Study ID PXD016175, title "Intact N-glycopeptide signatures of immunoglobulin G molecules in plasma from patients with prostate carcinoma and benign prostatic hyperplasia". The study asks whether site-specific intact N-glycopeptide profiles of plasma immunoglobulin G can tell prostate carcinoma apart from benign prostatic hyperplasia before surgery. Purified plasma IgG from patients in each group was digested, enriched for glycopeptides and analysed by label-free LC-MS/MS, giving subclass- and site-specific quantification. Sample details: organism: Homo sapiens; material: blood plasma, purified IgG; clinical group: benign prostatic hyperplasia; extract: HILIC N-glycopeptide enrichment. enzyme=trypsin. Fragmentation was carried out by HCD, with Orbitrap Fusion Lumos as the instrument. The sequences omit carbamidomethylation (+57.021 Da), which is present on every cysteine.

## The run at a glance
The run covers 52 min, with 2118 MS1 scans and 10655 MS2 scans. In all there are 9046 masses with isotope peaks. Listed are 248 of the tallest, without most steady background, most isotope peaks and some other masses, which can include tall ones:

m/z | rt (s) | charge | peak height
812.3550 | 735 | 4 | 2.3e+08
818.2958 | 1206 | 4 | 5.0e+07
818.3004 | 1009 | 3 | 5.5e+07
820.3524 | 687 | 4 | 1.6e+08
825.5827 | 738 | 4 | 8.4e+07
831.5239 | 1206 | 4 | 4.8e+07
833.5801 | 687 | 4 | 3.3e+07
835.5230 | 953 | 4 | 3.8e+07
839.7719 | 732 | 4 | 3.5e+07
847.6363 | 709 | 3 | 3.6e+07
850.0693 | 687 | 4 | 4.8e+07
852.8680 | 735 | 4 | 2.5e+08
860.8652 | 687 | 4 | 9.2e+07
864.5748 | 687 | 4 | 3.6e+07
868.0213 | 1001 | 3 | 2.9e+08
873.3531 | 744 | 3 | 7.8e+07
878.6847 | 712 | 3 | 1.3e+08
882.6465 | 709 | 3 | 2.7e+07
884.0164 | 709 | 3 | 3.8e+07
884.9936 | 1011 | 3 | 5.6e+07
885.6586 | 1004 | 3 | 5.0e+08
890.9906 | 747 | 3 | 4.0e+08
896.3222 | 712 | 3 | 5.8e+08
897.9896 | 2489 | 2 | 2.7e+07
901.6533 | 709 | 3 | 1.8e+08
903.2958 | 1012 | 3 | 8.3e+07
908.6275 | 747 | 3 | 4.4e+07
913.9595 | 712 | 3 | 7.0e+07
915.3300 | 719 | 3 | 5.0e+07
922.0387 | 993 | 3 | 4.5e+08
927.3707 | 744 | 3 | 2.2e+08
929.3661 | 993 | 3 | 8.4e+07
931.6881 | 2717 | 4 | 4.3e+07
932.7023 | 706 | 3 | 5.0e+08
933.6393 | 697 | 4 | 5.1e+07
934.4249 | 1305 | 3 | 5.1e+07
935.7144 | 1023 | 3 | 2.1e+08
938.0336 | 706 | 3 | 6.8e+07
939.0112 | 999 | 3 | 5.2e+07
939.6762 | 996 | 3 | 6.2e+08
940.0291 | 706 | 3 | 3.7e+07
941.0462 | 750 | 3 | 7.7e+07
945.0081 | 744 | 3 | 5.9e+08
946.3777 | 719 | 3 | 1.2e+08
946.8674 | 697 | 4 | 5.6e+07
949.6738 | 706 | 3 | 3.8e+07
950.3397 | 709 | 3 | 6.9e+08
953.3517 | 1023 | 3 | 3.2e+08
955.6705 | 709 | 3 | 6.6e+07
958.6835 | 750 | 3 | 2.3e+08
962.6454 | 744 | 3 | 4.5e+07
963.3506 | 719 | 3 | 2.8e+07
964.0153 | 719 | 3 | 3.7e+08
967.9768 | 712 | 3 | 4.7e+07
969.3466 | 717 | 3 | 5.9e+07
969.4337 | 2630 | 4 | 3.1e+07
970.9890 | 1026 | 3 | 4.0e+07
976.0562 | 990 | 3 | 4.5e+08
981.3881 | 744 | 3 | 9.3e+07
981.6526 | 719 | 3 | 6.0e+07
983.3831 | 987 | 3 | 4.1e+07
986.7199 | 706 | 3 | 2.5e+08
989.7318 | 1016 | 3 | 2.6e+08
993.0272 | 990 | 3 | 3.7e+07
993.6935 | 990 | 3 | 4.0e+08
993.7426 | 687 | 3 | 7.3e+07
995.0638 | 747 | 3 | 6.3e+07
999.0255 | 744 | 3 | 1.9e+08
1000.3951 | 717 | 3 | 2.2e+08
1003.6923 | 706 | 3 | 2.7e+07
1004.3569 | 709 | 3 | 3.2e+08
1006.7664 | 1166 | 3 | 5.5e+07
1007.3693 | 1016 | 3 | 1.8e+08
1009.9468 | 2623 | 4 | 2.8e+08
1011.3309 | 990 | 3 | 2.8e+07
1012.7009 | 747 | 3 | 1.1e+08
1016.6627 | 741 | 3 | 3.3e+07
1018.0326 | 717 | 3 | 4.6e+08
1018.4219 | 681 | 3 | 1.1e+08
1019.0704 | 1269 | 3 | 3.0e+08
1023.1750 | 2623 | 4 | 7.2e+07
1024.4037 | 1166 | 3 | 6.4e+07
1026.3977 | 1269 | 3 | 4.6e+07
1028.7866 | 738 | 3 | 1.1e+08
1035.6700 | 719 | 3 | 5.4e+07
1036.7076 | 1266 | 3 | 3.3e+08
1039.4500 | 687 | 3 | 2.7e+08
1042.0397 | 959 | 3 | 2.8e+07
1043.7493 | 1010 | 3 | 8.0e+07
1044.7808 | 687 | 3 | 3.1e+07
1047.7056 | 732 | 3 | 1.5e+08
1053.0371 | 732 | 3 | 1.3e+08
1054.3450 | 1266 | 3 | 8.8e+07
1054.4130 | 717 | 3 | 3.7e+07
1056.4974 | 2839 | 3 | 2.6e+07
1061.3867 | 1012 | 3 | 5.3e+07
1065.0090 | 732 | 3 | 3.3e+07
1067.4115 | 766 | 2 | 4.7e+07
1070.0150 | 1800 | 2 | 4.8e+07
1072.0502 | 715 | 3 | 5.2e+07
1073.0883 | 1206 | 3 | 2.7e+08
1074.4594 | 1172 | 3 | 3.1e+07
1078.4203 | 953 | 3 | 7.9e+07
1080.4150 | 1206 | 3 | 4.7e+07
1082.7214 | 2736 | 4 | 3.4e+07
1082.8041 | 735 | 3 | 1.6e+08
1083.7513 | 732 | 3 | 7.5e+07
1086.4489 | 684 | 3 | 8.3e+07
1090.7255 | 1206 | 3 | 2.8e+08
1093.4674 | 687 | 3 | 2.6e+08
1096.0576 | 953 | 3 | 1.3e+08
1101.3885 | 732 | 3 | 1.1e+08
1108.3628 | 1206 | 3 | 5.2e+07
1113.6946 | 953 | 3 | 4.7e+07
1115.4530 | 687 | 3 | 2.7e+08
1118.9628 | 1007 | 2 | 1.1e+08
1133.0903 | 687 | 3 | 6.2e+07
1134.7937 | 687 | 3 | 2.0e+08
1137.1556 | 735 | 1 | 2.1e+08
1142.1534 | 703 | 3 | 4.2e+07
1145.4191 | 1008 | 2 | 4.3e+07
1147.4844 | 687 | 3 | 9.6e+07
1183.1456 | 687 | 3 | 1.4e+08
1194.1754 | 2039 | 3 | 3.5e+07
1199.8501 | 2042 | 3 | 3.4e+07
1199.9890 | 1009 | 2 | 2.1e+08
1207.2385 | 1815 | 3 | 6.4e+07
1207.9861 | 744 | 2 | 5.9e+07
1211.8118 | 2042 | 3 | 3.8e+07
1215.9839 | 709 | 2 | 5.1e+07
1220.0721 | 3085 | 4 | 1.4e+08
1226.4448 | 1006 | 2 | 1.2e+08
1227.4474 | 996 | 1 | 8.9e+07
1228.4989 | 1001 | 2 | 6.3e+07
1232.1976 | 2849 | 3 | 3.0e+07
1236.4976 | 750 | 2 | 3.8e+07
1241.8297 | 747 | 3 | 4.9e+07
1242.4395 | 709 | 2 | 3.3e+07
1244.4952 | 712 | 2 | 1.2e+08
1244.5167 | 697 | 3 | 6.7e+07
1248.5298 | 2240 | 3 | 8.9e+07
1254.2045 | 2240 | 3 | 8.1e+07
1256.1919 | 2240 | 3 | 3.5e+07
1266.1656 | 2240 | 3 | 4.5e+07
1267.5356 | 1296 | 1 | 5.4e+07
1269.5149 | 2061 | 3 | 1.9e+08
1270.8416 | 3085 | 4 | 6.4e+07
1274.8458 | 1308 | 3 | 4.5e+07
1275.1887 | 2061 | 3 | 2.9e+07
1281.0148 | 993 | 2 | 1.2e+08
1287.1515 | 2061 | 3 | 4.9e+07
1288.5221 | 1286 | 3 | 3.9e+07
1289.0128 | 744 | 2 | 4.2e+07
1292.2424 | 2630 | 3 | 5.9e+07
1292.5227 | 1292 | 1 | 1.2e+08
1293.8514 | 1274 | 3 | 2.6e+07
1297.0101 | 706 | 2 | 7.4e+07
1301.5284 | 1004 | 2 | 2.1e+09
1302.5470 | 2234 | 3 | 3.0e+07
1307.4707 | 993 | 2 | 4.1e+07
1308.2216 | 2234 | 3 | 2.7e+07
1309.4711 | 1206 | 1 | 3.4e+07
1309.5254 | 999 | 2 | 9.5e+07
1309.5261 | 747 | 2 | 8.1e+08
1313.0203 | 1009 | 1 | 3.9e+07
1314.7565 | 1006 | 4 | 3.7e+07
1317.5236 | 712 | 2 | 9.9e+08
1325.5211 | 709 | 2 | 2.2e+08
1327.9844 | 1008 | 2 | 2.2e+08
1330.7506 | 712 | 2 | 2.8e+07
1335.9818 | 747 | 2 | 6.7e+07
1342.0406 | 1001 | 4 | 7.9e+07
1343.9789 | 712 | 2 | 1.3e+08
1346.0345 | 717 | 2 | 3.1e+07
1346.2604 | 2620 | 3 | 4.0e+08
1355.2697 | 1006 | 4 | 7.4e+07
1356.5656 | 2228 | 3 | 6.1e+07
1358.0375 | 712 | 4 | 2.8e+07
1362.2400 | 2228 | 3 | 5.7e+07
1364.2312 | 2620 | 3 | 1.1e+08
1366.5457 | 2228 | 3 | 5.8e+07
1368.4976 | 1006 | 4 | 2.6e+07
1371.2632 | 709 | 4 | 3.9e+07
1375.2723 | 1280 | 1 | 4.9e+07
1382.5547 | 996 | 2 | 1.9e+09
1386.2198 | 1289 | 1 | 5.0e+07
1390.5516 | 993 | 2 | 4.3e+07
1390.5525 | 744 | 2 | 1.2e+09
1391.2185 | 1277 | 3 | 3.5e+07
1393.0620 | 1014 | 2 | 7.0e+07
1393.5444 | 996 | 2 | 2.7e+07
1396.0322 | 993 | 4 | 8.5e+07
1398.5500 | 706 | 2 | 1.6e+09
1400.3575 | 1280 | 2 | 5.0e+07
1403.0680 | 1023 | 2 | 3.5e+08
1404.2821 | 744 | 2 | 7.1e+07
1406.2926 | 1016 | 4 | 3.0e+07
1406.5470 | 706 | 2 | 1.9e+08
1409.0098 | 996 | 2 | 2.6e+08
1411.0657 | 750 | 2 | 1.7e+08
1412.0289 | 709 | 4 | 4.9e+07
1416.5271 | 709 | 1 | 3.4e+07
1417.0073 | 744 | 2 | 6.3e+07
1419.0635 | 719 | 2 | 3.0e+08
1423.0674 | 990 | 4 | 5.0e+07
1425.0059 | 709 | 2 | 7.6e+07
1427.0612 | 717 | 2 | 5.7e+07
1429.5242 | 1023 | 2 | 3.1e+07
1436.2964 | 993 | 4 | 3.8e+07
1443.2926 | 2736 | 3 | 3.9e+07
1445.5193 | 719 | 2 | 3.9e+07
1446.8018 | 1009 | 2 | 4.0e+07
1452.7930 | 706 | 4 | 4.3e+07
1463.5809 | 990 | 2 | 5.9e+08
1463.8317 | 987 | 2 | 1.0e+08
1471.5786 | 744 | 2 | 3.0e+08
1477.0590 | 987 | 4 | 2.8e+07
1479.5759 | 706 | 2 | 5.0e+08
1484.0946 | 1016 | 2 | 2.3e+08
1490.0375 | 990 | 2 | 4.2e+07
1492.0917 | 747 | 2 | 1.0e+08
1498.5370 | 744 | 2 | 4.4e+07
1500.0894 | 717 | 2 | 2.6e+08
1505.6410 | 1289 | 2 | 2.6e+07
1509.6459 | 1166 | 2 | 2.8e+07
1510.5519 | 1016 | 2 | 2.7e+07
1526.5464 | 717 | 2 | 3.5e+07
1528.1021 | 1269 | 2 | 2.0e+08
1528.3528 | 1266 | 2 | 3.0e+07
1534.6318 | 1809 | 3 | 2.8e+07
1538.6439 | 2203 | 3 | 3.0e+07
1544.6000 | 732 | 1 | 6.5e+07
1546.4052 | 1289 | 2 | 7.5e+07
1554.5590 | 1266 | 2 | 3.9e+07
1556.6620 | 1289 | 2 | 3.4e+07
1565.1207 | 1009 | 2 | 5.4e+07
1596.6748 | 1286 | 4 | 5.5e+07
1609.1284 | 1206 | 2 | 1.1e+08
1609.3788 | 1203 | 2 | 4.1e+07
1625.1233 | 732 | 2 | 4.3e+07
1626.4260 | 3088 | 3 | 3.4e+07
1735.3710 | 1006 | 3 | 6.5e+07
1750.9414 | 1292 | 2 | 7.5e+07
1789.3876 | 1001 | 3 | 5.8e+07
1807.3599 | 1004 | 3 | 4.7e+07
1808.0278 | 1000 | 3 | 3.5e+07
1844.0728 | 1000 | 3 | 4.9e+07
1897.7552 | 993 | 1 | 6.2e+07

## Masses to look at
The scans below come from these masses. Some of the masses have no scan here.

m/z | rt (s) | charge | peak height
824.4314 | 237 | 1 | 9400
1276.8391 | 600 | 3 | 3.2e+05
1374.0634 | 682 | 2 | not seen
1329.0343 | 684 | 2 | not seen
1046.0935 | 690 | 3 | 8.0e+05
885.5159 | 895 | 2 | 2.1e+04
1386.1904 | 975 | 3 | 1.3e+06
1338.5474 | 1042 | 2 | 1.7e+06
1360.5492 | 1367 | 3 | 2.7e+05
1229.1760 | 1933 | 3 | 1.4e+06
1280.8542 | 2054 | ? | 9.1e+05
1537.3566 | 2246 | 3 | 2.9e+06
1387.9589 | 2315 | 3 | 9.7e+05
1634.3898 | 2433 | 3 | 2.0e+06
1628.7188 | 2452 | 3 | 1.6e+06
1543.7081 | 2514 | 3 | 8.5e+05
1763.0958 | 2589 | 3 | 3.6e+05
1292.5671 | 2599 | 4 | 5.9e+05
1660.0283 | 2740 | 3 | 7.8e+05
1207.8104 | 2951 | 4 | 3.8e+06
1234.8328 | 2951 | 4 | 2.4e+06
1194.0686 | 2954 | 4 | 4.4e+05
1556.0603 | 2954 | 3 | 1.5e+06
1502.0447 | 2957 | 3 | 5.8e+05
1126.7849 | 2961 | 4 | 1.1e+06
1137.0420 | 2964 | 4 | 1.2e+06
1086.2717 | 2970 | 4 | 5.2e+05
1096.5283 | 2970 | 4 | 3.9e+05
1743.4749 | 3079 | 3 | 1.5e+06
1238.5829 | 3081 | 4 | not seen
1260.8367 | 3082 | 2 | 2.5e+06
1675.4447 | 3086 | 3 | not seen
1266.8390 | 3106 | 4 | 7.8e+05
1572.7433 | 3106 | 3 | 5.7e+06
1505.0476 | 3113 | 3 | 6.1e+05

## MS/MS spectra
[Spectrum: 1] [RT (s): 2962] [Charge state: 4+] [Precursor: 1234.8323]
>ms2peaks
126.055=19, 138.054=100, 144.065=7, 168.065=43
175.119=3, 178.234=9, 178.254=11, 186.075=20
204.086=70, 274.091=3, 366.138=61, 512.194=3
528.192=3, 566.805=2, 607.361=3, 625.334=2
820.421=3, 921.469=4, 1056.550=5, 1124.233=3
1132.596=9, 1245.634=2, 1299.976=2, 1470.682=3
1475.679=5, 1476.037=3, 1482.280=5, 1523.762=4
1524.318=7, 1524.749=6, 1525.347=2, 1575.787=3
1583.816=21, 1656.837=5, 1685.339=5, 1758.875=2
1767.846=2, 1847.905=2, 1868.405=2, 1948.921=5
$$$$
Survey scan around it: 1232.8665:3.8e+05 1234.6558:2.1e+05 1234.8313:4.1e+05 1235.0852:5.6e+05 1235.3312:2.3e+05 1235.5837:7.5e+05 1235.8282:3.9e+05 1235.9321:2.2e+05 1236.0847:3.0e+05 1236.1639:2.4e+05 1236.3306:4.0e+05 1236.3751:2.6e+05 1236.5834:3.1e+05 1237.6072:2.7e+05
Interpretation: not identified

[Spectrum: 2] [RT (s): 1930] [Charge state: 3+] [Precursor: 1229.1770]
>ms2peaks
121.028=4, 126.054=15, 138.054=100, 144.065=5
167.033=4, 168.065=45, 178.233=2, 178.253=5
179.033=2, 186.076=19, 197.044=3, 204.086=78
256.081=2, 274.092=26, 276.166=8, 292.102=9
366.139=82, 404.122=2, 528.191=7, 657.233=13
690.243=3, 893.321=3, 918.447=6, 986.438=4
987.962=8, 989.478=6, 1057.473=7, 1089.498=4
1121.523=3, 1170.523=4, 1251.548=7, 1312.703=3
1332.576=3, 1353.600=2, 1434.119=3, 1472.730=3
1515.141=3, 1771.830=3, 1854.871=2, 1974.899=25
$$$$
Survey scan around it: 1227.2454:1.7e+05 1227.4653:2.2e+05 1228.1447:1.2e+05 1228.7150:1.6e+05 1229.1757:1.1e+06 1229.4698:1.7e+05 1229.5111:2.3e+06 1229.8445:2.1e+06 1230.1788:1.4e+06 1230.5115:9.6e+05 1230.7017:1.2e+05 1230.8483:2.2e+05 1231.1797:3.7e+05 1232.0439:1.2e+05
Interpretation: VCQDCPLLAPLN(+1913.68)DTR
Est. probability: 90%
What each peak is: 138.054 HexNAc fragment oxonium, 144.065 HexNAc fragment oxonium, 168.065 HexNAc-2H2O oxonium, 186.076 HexNAc-H2O oxonium, 204.086 HexNAc oxonium, 274.092 NeuAc-H2O oxonium, 276.166 y2, 292.102 NeuAc oxonium, 366.139 HexHexNAc oxonium, 404.122 internal CQD, 528.191 Hex2HexNAc oxonium, 657.233 HexHexNAcNeuAc oxonium, 986.438 b8, 987.962 Y1²⁺, 1057.473 b9, 1089.498 Y2²⁺, 1170.523 Y3²⁺, 1251.548 Y4²⁺, 1332.576 Y5²⁺, 1771.830 Y0, 1974.899 Y1

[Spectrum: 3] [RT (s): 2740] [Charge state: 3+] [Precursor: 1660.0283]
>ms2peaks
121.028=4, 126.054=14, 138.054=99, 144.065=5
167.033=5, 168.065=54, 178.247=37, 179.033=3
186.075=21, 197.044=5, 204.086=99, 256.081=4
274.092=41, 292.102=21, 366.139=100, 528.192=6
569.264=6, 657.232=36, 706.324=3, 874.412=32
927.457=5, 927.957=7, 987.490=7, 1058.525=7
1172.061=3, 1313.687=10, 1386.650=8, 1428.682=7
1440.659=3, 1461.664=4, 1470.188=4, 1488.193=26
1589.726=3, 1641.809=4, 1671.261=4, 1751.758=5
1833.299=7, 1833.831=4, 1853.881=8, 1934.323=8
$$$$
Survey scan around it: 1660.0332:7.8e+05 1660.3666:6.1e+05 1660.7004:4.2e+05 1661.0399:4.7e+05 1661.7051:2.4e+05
Interpretation: N(+2204.77)ISDGFDGIPDNVDAALALPAHSYSGR via the M+1 peak
Est. probability: 90%
What each peak is: 138.054 HexNAc fragment oxonium, 144.065 HexNAc fragment oxonium, 168.065 HexNAc-2H2O oxonium, 186.075 HexNAc-H2O oxonium, 204.086 HexNAc oxonium, 274.092 NeuAc-H2O oxonium, 292.102 NeuAc oxonium, 366.139 HexHexNAc oxonium, 528.192 Hex2HexNAc oxonium, 569.264 y5, 657.232 HexHexNAcNeuAc oxonium, 706.324 y6, 874.412 y8, 927.457 y18²⁺, 927.957 y18²⁺+i, 987.490 y9, 1058.525 y10, 1172.061 y23²⁺, 1313.687 y13, 1386.650 Y0²⁺, 1488.193 Y1²⁺, 1589.726 Y2²⁺, 1641.809 y16, 1853.881 y18

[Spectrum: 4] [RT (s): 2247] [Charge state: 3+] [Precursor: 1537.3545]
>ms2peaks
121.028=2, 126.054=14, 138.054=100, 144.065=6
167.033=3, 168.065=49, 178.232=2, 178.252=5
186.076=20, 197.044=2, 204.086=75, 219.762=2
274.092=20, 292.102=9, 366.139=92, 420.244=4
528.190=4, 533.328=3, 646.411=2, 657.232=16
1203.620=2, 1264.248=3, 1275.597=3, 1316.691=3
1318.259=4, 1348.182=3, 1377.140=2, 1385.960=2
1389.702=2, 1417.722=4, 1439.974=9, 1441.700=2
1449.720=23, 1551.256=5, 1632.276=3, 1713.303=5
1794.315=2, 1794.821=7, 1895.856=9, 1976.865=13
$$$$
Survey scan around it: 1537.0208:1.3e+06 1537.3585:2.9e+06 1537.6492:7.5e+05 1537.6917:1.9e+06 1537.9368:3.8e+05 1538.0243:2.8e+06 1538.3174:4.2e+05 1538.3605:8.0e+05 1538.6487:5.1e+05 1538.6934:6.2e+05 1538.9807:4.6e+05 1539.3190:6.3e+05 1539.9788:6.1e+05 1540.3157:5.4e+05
Interpretation: unidentified

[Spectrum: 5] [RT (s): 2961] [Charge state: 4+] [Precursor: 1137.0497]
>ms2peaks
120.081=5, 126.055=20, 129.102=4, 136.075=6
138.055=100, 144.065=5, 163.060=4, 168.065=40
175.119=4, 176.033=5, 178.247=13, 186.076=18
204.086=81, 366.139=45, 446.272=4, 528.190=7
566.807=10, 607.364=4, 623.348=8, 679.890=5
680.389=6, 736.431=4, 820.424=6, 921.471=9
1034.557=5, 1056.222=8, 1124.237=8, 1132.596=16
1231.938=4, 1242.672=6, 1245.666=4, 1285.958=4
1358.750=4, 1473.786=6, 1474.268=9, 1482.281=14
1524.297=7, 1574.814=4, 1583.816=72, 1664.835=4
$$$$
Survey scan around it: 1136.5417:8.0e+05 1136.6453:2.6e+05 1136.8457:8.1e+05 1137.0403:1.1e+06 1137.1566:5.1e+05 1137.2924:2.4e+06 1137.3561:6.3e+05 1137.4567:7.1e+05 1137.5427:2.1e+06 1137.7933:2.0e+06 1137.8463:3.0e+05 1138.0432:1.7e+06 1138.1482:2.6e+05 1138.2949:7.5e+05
Interpretation: LSLHRPALEDLLLGSEAN(+1581.56)LTCTLTGLR
Est. probability: 90%
What each peak is: 138.055 HexNAc fragment oxonium, 144.065 HexNAc fragment oxonium, 168.065 HexNAc-2H2O oxonium, 175.119 y1, 186.076 HexNAc-H2O oxonium, 204.086 HexNAc oxonium, 366.139 HexHexNAc oxonium, 446.272 y4, 528.190 Hex2HexNAc oxonium, 566.807 b10²⁺, 607.364 b5, 623.348 b11²⁺, 679.890 b12²⁺, 680.389 b12²⁺+i, 736.431 b13²⁺, 820.424 y7, 921.471 y8, 1034.557 y9, 1056.222 Y1³⁺, 1132.596 b10, 1231.938 Y4³⁺, 1285.958 Y5³⁺, 1482.281 Y0²⁺, 1583.816 Y1²⁺

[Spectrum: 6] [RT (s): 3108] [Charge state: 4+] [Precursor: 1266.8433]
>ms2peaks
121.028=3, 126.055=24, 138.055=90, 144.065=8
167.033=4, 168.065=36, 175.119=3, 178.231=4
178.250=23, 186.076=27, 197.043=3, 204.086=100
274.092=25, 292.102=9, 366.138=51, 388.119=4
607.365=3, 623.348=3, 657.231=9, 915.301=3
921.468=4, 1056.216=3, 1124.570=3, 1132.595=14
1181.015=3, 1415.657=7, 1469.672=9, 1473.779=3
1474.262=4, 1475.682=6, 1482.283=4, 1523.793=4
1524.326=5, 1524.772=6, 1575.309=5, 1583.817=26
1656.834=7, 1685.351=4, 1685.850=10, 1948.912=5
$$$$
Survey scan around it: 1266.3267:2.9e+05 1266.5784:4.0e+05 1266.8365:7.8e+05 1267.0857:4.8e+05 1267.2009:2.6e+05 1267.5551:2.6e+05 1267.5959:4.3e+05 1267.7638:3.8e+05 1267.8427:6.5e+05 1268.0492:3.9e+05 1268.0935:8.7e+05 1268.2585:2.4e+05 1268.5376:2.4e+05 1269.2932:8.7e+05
Interpretation: unidentified

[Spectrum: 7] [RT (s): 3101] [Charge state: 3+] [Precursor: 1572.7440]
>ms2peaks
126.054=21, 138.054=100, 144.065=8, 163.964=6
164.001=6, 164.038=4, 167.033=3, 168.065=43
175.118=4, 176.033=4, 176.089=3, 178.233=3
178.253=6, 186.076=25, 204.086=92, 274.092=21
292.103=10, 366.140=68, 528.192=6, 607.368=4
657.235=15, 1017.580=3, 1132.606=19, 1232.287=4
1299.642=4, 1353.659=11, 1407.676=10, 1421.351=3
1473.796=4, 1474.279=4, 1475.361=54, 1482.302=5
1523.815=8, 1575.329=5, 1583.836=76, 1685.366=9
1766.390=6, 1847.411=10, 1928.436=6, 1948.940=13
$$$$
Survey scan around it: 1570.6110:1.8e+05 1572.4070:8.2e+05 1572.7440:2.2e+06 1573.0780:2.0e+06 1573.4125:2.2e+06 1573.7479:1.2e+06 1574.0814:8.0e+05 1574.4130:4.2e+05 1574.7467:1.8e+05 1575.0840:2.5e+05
Interpretation: no confident match

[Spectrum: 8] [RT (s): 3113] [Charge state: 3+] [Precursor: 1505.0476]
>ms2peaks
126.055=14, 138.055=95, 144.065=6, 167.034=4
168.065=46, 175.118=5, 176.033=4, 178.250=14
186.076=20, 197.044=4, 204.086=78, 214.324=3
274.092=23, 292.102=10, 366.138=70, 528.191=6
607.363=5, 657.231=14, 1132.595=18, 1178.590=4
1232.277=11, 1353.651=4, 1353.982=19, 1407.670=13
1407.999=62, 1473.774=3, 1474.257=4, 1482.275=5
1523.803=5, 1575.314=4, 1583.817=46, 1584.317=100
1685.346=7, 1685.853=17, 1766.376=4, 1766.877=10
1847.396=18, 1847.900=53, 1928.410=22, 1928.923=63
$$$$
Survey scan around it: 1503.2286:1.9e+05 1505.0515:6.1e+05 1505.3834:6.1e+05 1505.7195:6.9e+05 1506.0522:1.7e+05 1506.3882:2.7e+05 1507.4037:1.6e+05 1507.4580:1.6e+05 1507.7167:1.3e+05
Interpretation: unassigned

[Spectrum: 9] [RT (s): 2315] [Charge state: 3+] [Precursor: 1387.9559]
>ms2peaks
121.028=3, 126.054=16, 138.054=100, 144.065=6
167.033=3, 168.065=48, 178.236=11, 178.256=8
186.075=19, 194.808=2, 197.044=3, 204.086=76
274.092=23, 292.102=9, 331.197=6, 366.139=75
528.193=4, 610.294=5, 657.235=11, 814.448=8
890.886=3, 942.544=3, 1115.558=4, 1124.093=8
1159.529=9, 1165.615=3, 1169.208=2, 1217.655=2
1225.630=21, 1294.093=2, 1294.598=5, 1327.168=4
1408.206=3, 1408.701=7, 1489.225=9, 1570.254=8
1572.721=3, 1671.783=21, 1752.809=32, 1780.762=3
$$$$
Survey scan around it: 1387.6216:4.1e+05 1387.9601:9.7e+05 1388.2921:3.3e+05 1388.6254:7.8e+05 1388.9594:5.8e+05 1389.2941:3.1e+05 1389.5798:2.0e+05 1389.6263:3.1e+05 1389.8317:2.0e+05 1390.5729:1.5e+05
Interpretation: LQAPLN(+1913.68)YTEFQKPICLPSK via the M+1 peak
Est. probability: 90%
What each peak is: 138.054 HexNAc fragment oxonium, 144.065 HexNAc fragment oxonium, 168.065 HexNAc-2H2O oxonium, 186.075 HexNAc-H2O oxonium, 204.086 HexNAc oxonium, 274.092 NeuAc-H2O oxonium, 292.102 NeuAc oxonium, 331.197 y3, 366.139 HexHexNAc oxonium, 528.193 Hex2HexNAc oxonium, 657.235 HexHexNAcNeuAc oxonium, 814.448 y7, 942.544 y8, 1124.093 Y0²⁺, 1217.655 y10, 1225.630 Y1²⁺, 1327.168 Y2²⁺, 1408.206 Y3²⁺, 1408.701 Y3²⁺+i, 1489.225 Y4²⁺, 1570.254 Y5²⁺

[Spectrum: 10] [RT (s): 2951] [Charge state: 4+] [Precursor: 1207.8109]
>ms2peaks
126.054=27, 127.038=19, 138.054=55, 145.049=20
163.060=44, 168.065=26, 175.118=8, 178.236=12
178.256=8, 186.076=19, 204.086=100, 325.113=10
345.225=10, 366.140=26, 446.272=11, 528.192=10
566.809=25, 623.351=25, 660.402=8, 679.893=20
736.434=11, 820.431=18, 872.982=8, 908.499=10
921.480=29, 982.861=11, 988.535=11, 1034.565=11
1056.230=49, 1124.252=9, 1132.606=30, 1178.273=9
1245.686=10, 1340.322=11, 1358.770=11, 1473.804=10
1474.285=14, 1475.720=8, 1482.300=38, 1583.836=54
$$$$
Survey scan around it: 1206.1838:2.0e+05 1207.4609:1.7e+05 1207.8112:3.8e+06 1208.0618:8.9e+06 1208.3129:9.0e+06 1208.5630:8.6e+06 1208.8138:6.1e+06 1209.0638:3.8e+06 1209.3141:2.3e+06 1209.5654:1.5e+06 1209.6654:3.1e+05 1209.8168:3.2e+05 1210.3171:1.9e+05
Interpretation: LSLHRPALEDLLLGSEAN(+1864.63)LTCTLTGLR
Est. probability: 90%
What each peak is: 138.054 HexNAc fragment oxonium, 168.065 HexNAc-2H2O oxonium, 175.118 y1, 186.076 HexNAc-H2O oxonium, 204.086 HexNAc oxonium, 345.225 y3, 366.140 HexHexNAc oxonium, 446.272 y4, 528.192 Hex2HexNAc oxonium, 566.809 b10²⁺, 623.351 b11²⁺, 660.402 y6, 679.893 b12²⁺, 736.434 b13²⁺, 820.431 y7, 872.982 b16²⁺, 908.499 b17²⁺, 921.480 y8, 988.535 Y0³⁺, 1034.565 y9, 1056.230 Y1³⁺, 1132.606 b10, 1245.686 b11, 1358.770 b12, 1475.720 y14-NH3, 1482.300 Y0²⁺, 1583.836 Y1²⁺

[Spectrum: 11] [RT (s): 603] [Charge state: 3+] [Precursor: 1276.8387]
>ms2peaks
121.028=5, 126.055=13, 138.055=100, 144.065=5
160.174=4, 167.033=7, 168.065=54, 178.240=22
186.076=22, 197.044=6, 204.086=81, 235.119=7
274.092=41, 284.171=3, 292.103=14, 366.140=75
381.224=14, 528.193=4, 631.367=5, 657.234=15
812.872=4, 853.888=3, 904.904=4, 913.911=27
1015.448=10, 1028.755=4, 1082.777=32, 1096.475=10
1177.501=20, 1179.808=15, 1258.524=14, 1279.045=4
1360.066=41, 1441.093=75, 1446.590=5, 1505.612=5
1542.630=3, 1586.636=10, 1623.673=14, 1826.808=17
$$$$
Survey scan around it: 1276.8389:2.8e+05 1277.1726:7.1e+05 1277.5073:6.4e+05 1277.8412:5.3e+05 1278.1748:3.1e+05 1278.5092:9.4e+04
Interpretation: HSHNNNSSDLHPHK, carrying an N-glycan of composition HexNAc4Hex5NeuAc2 (+2204.772 Da) at an undetermined site
Est. probability: 90%
What each peak is: 138.055 HexNAc fragment oxonium, 144.065 HexNAc fragment oxonium, 168.065 HexNAc-2H2O oxonium, 186.076 HexNAc-H2O oxonium, 204.086 HexNAc oxonium, 235.119 internal HP, 274.092 NeuAc-H2O oxonium, 284.171 y2, 292.103 NeuAc oxonium, 366.140 HexHexNAc oxonium, 381.224 y3, 528.193 Hex2HexNAc oxonium, 631.367 y5, 657.234 HexHexNAcNeuAc oxonium, 913.911 Y1²⁺, 1015.448 Y2²⁺, 1096.475 Y3²⁺, 1177.501 Y4²⁺, 1258.524 Y5²⁺, 1826.808 Y1

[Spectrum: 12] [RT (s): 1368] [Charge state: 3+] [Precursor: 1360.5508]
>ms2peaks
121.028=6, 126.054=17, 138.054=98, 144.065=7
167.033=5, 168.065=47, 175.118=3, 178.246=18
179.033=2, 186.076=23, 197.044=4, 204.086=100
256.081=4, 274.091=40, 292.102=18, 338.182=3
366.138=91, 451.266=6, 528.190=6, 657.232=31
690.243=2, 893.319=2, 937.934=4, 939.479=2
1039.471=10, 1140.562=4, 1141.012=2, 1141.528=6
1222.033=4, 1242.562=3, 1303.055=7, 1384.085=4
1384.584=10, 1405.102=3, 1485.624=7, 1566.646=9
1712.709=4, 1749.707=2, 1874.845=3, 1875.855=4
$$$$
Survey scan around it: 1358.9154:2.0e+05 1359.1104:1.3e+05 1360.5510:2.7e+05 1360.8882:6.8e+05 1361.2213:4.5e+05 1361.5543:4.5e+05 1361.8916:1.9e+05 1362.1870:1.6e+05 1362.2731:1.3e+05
Interpretation: YNSQN(+2204.77)QSNNQFVLYR
Est. probability: 90%
What each peak is: 138.054 HexNAc fragment oxonium, 144.065 HexNAc fragment oxonium, 168.065 HexNAc-2H2O oxonium, 175.118 y1, 186.076 HexNAc-H2O oxonium, 204.086 HexNAc oxonium, 274.091 NeuAc-H2O oxonium, 292.102 NeuAc oxonium, 338.182 y2, 366.138 HexHexNAc oxonium, 451.266 y3, 528.190 Hex2HexNAc oxonium, 657.232 HexHexNAcNeuAc oxonium, 937.934 Y0²⁺, 1039.471 Y1²⁺, 1140.562 y9, 1141.012 Y2²⁺, 1222.033 Y3²⁺, 1303.055 Y4²⁺, 1384.085 Y5²⁺, 1384.584 Y5²⁺+i, 1874.845 Y0, 1875.855 Y0+i

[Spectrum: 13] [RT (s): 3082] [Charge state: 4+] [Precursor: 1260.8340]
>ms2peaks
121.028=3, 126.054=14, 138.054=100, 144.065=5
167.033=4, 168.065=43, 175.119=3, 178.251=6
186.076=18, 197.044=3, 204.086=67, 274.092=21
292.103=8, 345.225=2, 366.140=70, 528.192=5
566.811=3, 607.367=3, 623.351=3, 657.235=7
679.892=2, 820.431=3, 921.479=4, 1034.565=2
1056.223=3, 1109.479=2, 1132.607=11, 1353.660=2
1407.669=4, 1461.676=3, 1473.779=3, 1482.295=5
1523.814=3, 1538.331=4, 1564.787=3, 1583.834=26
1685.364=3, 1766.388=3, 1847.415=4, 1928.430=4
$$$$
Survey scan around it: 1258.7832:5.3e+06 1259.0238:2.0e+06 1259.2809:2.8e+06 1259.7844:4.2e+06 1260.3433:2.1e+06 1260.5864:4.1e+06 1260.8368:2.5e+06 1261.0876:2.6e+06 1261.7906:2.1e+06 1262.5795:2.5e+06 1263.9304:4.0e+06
Interpretation: LSLHRPALEDLLLGSEAN(+2075.73)LTCTLTGLR via the M+1 peak
Est. probability: 90%
What each peak is: 138.054 HexNAc fragment oxonium, 144.065 HexNAc fragment oxonium, 168.065 HexNAc-2H2O oxonium, 175.119 y1, 186.076 HexNAc-H2O oxonium, 204.086 HexNAc oxonium, 274.092 NeuAc-H2O oxonium, 292.103 NeuAc oxonium, 345.225 y3, 366.140 HexHexNAc oxonium, 528.192 Hex2HexNAc oxonium, 566.811 b10²⁺, 607.367 b5, 623.351 b11²⁺, 657.235 HexHexNAcNeuAc oxonium, 679.892 b12²⁺, 820.431 y7, 921.479 y8, 1034.565 y9, 1056.223 Y1³⁺, 1132.607 b10, 1482.295 Y0²⁺, 1583.834 Y1²⁺, 1685.364 Y2²⁺, 1847.415 Y4²⁺

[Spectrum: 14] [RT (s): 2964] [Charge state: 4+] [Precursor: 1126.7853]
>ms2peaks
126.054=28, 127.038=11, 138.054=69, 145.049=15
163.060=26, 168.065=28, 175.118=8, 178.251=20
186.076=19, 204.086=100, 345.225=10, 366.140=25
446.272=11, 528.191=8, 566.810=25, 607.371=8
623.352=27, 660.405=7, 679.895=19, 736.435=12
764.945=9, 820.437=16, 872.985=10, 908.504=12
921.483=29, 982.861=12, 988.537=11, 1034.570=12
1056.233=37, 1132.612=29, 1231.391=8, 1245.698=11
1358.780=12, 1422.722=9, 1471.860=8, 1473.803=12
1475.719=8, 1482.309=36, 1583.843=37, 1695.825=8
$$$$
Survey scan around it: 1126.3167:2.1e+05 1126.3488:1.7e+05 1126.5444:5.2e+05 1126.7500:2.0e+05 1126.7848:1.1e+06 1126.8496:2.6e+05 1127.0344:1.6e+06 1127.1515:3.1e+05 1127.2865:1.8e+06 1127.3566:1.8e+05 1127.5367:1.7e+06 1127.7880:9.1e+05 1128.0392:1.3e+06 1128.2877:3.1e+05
Interpretation: LSLHRPALEDLLLGSEAN(+1540.53)LTCTLTGLR
Est. probability: 90%
What each peak is: 138.054 HexNAc fragment oxonium, 168.065 HexNAc-2H2O oxonium, 175.118 y1, 186.076 HexNAc-H2O oxonium, 204.086 HexNAc oxonium, 345.225 y3, 366.140 HexHexNAc oxonium, 446.272 y4, 528.191 Hex2HexNAc oxonium, 566.810 b10²⁺, 607.371 b5, 623.352 b11²⁺, 660.405 y6, 679.895 b12²⁺, 736.435 b13²⁺, 764.945 b14²⁺, 820.437 y7, 872.985 b16²⁺, 908.504 b17²⁺, 921.483 y8, 988.537 Y0³⁺, 1034.570 y9, 1056.233 Y1³⁺, 1132.612 b10, 1245.698 b11, 1358.780 b12, 1471.860 b13, 1475.719 y14-NH3, 1482.309 Y0²⁺, 1583.843 Y1²⁺

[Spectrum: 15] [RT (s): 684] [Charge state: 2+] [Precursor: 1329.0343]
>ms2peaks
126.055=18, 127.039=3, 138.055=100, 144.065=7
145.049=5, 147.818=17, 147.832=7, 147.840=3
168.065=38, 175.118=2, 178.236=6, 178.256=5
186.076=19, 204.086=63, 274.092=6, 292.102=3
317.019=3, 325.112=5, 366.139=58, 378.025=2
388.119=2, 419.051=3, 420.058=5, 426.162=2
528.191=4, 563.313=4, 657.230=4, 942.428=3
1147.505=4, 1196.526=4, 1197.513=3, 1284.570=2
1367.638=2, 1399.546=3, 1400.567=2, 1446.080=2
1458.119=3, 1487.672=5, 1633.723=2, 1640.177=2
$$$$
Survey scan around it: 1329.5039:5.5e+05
Interpretation: unknown

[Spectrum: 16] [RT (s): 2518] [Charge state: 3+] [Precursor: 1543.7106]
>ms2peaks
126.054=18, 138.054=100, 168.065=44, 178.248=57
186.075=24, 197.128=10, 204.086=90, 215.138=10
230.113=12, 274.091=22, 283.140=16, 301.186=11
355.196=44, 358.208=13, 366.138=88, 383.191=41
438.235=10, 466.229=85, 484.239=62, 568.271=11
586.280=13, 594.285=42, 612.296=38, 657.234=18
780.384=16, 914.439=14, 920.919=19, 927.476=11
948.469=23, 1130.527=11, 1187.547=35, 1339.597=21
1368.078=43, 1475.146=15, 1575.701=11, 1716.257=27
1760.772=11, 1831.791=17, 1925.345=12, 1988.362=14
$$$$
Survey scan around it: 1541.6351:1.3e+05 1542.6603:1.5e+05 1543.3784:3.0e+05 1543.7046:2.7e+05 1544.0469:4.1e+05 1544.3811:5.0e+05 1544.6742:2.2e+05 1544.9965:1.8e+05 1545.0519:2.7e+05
Interpretation: unidentified

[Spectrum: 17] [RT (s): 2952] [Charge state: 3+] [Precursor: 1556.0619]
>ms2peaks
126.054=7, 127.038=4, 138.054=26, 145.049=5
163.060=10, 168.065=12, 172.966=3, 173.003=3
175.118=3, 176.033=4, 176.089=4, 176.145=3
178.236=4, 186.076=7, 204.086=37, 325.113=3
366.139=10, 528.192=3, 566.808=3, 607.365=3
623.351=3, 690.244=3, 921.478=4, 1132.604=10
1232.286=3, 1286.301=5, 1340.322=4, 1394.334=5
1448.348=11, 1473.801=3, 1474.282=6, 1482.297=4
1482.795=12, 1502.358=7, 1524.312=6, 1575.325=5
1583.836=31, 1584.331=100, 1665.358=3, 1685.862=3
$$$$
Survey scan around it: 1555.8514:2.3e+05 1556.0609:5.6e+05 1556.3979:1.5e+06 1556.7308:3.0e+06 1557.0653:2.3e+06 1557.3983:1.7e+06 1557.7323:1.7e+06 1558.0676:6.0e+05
Interpretation: unassigned

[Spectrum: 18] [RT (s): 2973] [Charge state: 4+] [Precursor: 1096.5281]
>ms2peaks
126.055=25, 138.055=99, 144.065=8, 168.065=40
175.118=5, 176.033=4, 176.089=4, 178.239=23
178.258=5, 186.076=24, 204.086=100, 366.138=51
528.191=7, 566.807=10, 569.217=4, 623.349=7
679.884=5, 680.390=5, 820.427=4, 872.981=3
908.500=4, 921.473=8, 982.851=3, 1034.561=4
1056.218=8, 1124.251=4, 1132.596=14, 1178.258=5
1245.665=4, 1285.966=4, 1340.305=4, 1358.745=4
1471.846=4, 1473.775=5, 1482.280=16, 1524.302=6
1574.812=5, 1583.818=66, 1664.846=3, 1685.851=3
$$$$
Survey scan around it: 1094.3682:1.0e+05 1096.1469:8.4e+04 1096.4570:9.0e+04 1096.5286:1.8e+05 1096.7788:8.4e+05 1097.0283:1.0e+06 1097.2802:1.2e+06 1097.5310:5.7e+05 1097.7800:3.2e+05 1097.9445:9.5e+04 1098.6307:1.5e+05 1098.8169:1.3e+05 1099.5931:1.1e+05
Interpretation: LSLHRPALEDLLLGSEAN(+1419.50)LTCTLTGLR
Est. probability: 90%
What each peak is: 138.055 HexNAc fragment oxonium, 144.065 HexNAc fragment oxonium, 168.065 HexNAc-2H2O oxonium, 175.118 y1, 186.076 HexNAc-H2O oxonium, 204.086 HexNAc oxonium, 366.138 HexHexNAc oxonium, 528.191 Hex2HexNAc oxonium, 566.807 b10²⁺, 623.349 b11²⁺, 679.884 b12²⁺, 680.390 b12²⁺+i, 820.427 y7, 872.981 b16²⁺, 908.500 b17²⁺, 921.473 y8, 1034.561 y9, 1056.218 Y1³⁺, 1132.596 b10, 1285.966 Y5³⁺, 1471.846 b13, 1482.280 Y0²⁺, 1583.818 Y1²⁺

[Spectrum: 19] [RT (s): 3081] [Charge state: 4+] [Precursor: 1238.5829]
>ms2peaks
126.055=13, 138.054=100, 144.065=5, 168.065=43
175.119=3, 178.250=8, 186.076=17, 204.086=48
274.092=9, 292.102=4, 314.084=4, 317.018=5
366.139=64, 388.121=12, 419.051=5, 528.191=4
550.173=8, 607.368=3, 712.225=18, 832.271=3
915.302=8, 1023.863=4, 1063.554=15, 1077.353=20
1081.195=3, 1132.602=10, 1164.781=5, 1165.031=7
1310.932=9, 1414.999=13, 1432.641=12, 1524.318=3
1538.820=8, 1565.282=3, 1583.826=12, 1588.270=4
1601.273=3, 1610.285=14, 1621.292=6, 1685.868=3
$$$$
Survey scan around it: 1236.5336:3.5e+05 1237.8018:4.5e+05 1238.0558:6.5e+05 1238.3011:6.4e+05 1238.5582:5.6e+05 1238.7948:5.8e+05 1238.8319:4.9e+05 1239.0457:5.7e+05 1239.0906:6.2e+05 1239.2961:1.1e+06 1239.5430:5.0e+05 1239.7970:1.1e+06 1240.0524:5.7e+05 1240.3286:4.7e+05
Interpretation: no reliable match

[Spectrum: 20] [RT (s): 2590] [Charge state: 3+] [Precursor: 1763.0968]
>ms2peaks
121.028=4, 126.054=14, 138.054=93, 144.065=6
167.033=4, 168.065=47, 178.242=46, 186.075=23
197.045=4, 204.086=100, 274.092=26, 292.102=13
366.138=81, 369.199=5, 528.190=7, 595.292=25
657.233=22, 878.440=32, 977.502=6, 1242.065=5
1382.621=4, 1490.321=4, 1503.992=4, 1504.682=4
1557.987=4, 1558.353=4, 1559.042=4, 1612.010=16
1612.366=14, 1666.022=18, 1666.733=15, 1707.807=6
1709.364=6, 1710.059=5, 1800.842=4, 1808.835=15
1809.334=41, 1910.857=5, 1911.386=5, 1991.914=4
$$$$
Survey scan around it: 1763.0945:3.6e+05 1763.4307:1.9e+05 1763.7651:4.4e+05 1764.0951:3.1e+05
Interpretation: no peptide assigned

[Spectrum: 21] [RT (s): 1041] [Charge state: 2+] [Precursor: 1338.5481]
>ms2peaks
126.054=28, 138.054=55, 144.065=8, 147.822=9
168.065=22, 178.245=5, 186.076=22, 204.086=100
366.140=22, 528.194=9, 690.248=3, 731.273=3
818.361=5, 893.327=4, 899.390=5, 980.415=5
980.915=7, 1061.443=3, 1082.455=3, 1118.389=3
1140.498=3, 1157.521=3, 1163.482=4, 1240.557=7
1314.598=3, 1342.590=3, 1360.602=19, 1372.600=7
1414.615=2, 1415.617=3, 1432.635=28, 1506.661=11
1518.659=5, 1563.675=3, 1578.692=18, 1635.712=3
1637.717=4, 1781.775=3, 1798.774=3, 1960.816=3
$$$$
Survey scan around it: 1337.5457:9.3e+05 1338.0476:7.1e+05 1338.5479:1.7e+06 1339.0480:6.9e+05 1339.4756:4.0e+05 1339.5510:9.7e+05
Interpretation: not identified

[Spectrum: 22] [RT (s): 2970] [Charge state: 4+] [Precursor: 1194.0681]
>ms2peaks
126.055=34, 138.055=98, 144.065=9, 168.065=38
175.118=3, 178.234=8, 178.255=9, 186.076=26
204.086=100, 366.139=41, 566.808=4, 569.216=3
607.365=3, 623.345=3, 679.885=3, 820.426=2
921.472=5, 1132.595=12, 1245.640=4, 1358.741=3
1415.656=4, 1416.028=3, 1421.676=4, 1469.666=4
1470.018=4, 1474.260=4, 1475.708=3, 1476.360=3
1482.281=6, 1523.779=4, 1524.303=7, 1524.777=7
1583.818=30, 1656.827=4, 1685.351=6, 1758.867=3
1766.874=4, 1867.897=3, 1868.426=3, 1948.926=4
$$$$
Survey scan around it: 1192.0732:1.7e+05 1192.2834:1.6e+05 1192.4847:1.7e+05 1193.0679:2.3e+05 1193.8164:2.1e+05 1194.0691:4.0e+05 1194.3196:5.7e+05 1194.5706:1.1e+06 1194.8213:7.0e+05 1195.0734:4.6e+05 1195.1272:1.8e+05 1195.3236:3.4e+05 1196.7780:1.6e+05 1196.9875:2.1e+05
Interpretation: LSLHRPALEDLLLGSEAN(+1809.67)LTCTLTGLR
Est. probability: 90%
What each peak is: 138.055 HexNAc fragment oxonium, 144.065 HexNAc fragment oxonium, 168.065 HexNAc-2H2O oxonium, 175.118 y1, 186.076 HexNAc-H2O oxonium, 204.086 HexNAc oxonium, 366.139 HexHexNAc oxonium, 566.808 b10²⁺, 607.365 b5, 623.345 b11²⁺, 679.885 b12²⁺, 820.426 y7, 921.472 y8, 1132.595 b10, 1475.708 y14-NH3, 1482.281 Y0²⁺, 1583.818 Y1²⁺, 1685.351 Y2²⁺

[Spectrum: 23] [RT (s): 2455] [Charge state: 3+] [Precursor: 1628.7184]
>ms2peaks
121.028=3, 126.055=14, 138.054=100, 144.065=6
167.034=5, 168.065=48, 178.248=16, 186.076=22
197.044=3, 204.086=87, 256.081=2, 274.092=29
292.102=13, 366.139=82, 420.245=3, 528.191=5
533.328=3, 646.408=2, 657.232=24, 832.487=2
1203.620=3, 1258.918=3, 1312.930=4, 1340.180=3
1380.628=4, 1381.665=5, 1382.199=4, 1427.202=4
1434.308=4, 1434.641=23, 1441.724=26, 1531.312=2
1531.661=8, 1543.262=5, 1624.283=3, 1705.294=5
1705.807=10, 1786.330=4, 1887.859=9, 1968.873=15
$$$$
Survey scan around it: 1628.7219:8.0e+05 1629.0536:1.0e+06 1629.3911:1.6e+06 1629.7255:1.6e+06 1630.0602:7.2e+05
Interpretation: MVSHHN(+2204.77)LTTGATLINEQWLLTTAK
Est. probability: 90%
What each peak is: 138.054 HexNAc fragment oxonium, 144.065 HexNAc fragment oxonium, 168.065 HexNAc-2H2O oxonium, 186.076 HexNAc-H2O oxonium, 204.086 HexNAc oxonium, 274.092 NeuAc-H2O oxonium, 292.102 NeuAc oxonium, 366.139 HexHexNAc oxonium, 420.245 y4, 528.191 Hex2HexNAc oxonium, 533.328 y5, 646.408 y6, 657.232 HexHexNAcNeuAc oxonium, 832.487 y7, 1203.620 y10, 1340.180 Y0²⁺, 1441.724 Y1²⁺, 1543.262 Y2²⁺, 1624.283 Y3²⁺, 1786.330 Y5²⁺

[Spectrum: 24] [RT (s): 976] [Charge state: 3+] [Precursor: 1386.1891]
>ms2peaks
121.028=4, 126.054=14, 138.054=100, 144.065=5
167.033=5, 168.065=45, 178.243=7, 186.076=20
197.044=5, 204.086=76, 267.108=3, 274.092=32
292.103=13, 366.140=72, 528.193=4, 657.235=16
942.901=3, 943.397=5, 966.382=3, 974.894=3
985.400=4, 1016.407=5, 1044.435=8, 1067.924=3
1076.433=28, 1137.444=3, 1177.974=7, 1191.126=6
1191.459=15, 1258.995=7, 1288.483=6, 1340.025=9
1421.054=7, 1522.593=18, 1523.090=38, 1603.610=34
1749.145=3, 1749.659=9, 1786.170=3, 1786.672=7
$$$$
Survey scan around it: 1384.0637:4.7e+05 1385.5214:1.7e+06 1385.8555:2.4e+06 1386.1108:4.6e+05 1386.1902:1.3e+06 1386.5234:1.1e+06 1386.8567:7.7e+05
Interpretation: unidentified

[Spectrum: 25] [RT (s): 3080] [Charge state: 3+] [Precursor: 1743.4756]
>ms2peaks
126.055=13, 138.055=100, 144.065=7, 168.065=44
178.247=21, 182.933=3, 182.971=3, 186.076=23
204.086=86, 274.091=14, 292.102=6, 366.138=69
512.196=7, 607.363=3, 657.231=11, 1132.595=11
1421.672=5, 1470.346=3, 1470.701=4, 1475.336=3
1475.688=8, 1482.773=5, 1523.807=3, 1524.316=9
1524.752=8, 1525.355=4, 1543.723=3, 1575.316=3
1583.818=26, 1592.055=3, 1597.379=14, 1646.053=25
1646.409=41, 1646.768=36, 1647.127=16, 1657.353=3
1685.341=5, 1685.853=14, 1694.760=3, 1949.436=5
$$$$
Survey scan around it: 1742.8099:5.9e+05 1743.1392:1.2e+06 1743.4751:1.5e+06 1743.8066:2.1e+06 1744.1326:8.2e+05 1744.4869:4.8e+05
Interpretation: unassigned

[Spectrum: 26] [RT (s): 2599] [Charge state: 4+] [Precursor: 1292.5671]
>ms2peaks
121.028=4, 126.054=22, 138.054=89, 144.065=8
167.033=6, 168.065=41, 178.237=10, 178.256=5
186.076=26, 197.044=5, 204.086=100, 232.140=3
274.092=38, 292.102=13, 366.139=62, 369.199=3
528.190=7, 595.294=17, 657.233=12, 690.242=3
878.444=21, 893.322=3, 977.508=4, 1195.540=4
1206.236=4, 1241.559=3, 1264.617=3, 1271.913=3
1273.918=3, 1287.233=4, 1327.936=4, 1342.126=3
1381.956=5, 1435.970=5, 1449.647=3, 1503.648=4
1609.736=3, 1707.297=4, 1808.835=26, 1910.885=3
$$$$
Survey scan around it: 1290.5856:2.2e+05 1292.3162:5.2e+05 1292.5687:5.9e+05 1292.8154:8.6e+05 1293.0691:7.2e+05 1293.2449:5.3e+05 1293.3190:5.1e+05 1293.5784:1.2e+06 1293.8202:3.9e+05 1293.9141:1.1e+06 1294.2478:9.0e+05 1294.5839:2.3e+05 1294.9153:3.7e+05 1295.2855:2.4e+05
Interpretation: SLGNVN(+1751.62)FTVSAEALESQELCGTEVPSVPEHGR via the M+2 peak
Est. probability: 90%
What each peak is: 138.054 HexNAc fragment oxonium, 144.065 HexNAc fragment oxonium, 168.065 HexNAc-2H2O oxonium, 186.076 HexNAc-H2O oxonium, 204.086 HexNAc oxonium, 232.140 y2, 274.092 NeuAc-H2O oxonium, 292.102 NeuAc oxonium, 366.139 HexHexNAc oxonium, 369.199 y3, 528.190 Hex2HexNAc oxonium, 595.294 y5, 657.233 HexHexNAcNeuAc oxonium, 878.444 y8, 977.508 y9, 1206.236 Y1³⁺, 1241.559 y23²⁺, 1264.617 y12, 1273.918 Y2³⁺, 1327.936 Y3³⁺, 1381.956 Y4³⁺, 1435.970 Y5³⁺, 1707.297 Y0²⁺, 1808.835 Y1²⁺

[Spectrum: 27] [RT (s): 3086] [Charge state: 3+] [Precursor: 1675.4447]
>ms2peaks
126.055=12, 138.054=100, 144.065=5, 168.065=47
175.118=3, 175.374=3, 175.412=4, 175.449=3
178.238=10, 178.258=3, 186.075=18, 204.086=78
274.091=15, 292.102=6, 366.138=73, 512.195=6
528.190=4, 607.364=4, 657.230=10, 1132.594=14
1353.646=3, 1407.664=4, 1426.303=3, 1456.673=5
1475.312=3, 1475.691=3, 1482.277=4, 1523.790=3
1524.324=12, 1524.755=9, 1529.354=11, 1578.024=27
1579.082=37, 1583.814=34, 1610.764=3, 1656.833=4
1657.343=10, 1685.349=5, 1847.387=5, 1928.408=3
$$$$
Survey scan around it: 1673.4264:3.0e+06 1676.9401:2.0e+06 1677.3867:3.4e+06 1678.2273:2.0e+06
Interpretation: no peptide assigned

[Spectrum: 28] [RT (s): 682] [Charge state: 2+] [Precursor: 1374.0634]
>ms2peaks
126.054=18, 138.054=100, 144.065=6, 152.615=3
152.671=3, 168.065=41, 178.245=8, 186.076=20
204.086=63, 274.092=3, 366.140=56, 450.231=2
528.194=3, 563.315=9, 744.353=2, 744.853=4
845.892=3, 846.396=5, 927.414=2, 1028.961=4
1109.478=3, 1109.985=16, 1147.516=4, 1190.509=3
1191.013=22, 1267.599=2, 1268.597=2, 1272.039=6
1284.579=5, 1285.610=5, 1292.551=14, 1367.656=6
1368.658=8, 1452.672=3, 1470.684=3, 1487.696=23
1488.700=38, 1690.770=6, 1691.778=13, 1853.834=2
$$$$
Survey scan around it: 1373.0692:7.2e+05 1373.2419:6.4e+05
Interpretation: none found

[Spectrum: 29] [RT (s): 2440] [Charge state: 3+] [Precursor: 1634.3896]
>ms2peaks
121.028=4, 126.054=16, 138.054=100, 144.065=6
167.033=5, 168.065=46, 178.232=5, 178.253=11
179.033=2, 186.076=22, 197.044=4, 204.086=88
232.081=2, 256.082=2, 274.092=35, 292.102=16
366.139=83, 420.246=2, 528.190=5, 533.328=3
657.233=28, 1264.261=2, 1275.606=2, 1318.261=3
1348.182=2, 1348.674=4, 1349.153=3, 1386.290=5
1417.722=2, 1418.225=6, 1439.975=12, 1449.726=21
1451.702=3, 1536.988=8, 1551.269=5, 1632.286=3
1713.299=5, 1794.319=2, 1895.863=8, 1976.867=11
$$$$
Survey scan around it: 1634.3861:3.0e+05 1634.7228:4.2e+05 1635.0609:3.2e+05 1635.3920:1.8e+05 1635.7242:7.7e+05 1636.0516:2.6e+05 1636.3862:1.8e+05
Interpretation: unidentified

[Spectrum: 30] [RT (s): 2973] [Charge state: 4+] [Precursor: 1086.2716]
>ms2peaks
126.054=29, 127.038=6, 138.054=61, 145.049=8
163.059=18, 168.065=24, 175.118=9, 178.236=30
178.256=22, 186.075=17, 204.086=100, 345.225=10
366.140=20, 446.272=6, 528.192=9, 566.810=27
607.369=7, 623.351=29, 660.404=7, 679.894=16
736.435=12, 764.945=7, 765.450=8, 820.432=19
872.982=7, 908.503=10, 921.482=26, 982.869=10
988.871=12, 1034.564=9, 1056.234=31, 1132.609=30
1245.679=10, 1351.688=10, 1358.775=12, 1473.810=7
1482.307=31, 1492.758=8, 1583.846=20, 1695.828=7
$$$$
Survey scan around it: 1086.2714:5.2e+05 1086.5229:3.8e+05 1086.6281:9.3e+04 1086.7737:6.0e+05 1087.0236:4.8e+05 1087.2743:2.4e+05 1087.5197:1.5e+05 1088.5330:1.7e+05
Interpretation: LSLHRPALEDLLLGSEAN(+1378.48)LTCTLTGLR
Est. probability: 90%
What each peak is: 138.054 HexNAc fragment oxonium, 168.065 HexNAc-2H2O oxonium, 175.118 y1, 186.075 HexNAc-H2O oxonium, 204.086 HexNAc oxonium, 345.225 y3, 366.140 HexHexNAc oxonium, 446.272 y4, 528.192 Hex2HexNAc oxonium, 566.810 b10²⁺, 607.369 b5, 623.351 b11²⁺, 660.404 y6, 679.894 b12²⁺, 736.435 b13²⁺, 764.945 b14²⁺, 765.450 b14²⁺+i, 820.432 y7, 872.982 b16²⁺, 908.503 b17²⁺, 921.482 y8, 1034.564 y9, 1056.234 Y1³⁺, 1132.609 b10, 1358.775 b12, 1482.307 Y0²⁺, 1492.758 y14, 1583.846 Y1²⁺

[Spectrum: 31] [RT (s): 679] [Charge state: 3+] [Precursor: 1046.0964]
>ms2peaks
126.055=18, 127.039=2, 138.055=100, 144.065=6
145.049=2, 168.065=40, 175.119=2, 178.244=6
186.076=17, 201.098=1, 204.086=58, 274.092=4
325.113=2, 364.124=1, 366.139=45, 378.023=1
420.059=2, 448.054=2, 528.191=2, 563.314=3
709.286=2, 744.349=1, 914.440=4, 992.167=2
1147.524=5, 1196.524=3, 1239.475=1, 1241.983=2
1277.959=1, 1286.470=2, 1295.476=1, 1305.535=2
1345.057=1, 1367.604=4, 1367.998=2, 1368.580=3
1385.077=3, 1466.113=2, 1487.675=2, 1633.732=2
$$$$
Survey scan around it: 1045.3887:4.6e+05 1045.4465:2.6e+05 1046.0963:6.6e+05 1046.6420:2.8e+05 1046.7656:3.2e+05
Interpretation: no confident match

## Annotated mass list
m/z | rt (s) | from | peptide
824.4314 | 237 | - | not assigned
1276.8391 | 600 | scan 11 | HSHNNNSSDLHPHK with an N-glycan of composition HexNAc4Hex5NeuAc2 (+2204.772 Da) (unlocalised)
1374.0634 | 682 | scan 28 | not assigned
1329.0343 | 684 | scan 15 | not assigned
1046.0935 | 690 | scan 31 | not assigned
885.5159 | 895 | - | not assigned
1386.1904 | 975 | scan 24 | not assigned
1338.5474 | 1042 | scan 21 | not assigned
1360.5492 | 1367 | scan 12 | YNSQN(+2204.77)QSNNQFVLYR
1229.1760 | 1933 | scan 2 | VCQDCPLLAPLN(+1913.68)DTR
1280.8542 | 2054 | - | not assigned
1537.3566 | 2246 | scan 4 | not assigned
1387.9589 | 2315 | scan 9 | LQAPLN(+1913.68)YTEFQKPICLPSK via the M+1 peak
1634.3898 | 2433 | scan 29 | not assigned
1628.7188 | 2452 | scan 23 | MVSHHN(+2204.77)LTTGATLINEQWLLTTAK
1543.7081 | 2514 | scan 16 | not assigned
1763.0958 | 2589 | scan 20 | not assigned
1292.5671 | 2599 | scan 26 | SLGNVN(+1751.62)FTVSAEALESQELCGTEVPSVPEHGR via the M+2 peak
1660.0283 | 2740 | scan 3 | N(+2204.77)ISDGFDGIPDNVDAALALPAHSYSGR via the M+1 peak
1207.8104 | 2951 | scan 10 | LSLHRPALEDLLLGSEAN(+1864.63)LTCTLTGLR
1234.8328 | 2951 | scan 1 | not assigned
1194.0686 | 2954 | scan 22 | LSLHRPALEDLLLGSEAN(+1809.67)LTCTLTGLR
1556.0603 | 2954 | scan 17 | not assigned
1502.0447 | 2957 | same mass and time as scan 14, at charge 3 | LSLHRPALEDLLLGSEAN(+1540.53)LTCTLTGLR
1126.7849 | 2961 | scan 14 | LSLHRPALEDLLLGSEAN(+1540.53)LTCTLTGLR
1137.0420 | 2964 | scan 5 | LSLHRPALEDLLLGSEAN(+1581.56)LTCTLTGLR
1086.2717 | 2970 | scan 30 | LSLHRPALEDLLLGSEAN(+1378.48)LTCTLTGLR
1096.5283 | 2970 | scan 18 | LSLHRPALEDLLLGSEAN(+1419.50)LTCTLTGLR
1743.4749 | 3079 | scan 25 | not assigned
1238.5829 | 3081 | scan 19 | not assigned
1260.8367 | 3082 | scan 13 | LSLHRPALEDLLLGSEAN(+2075.73)LTCTLTGLR via the M+1 peak
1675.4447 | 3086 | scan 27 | not assigned
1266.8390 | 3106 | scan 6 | not assigned
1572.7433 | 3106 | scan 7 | not assigned
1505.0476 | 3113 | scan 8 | not assigned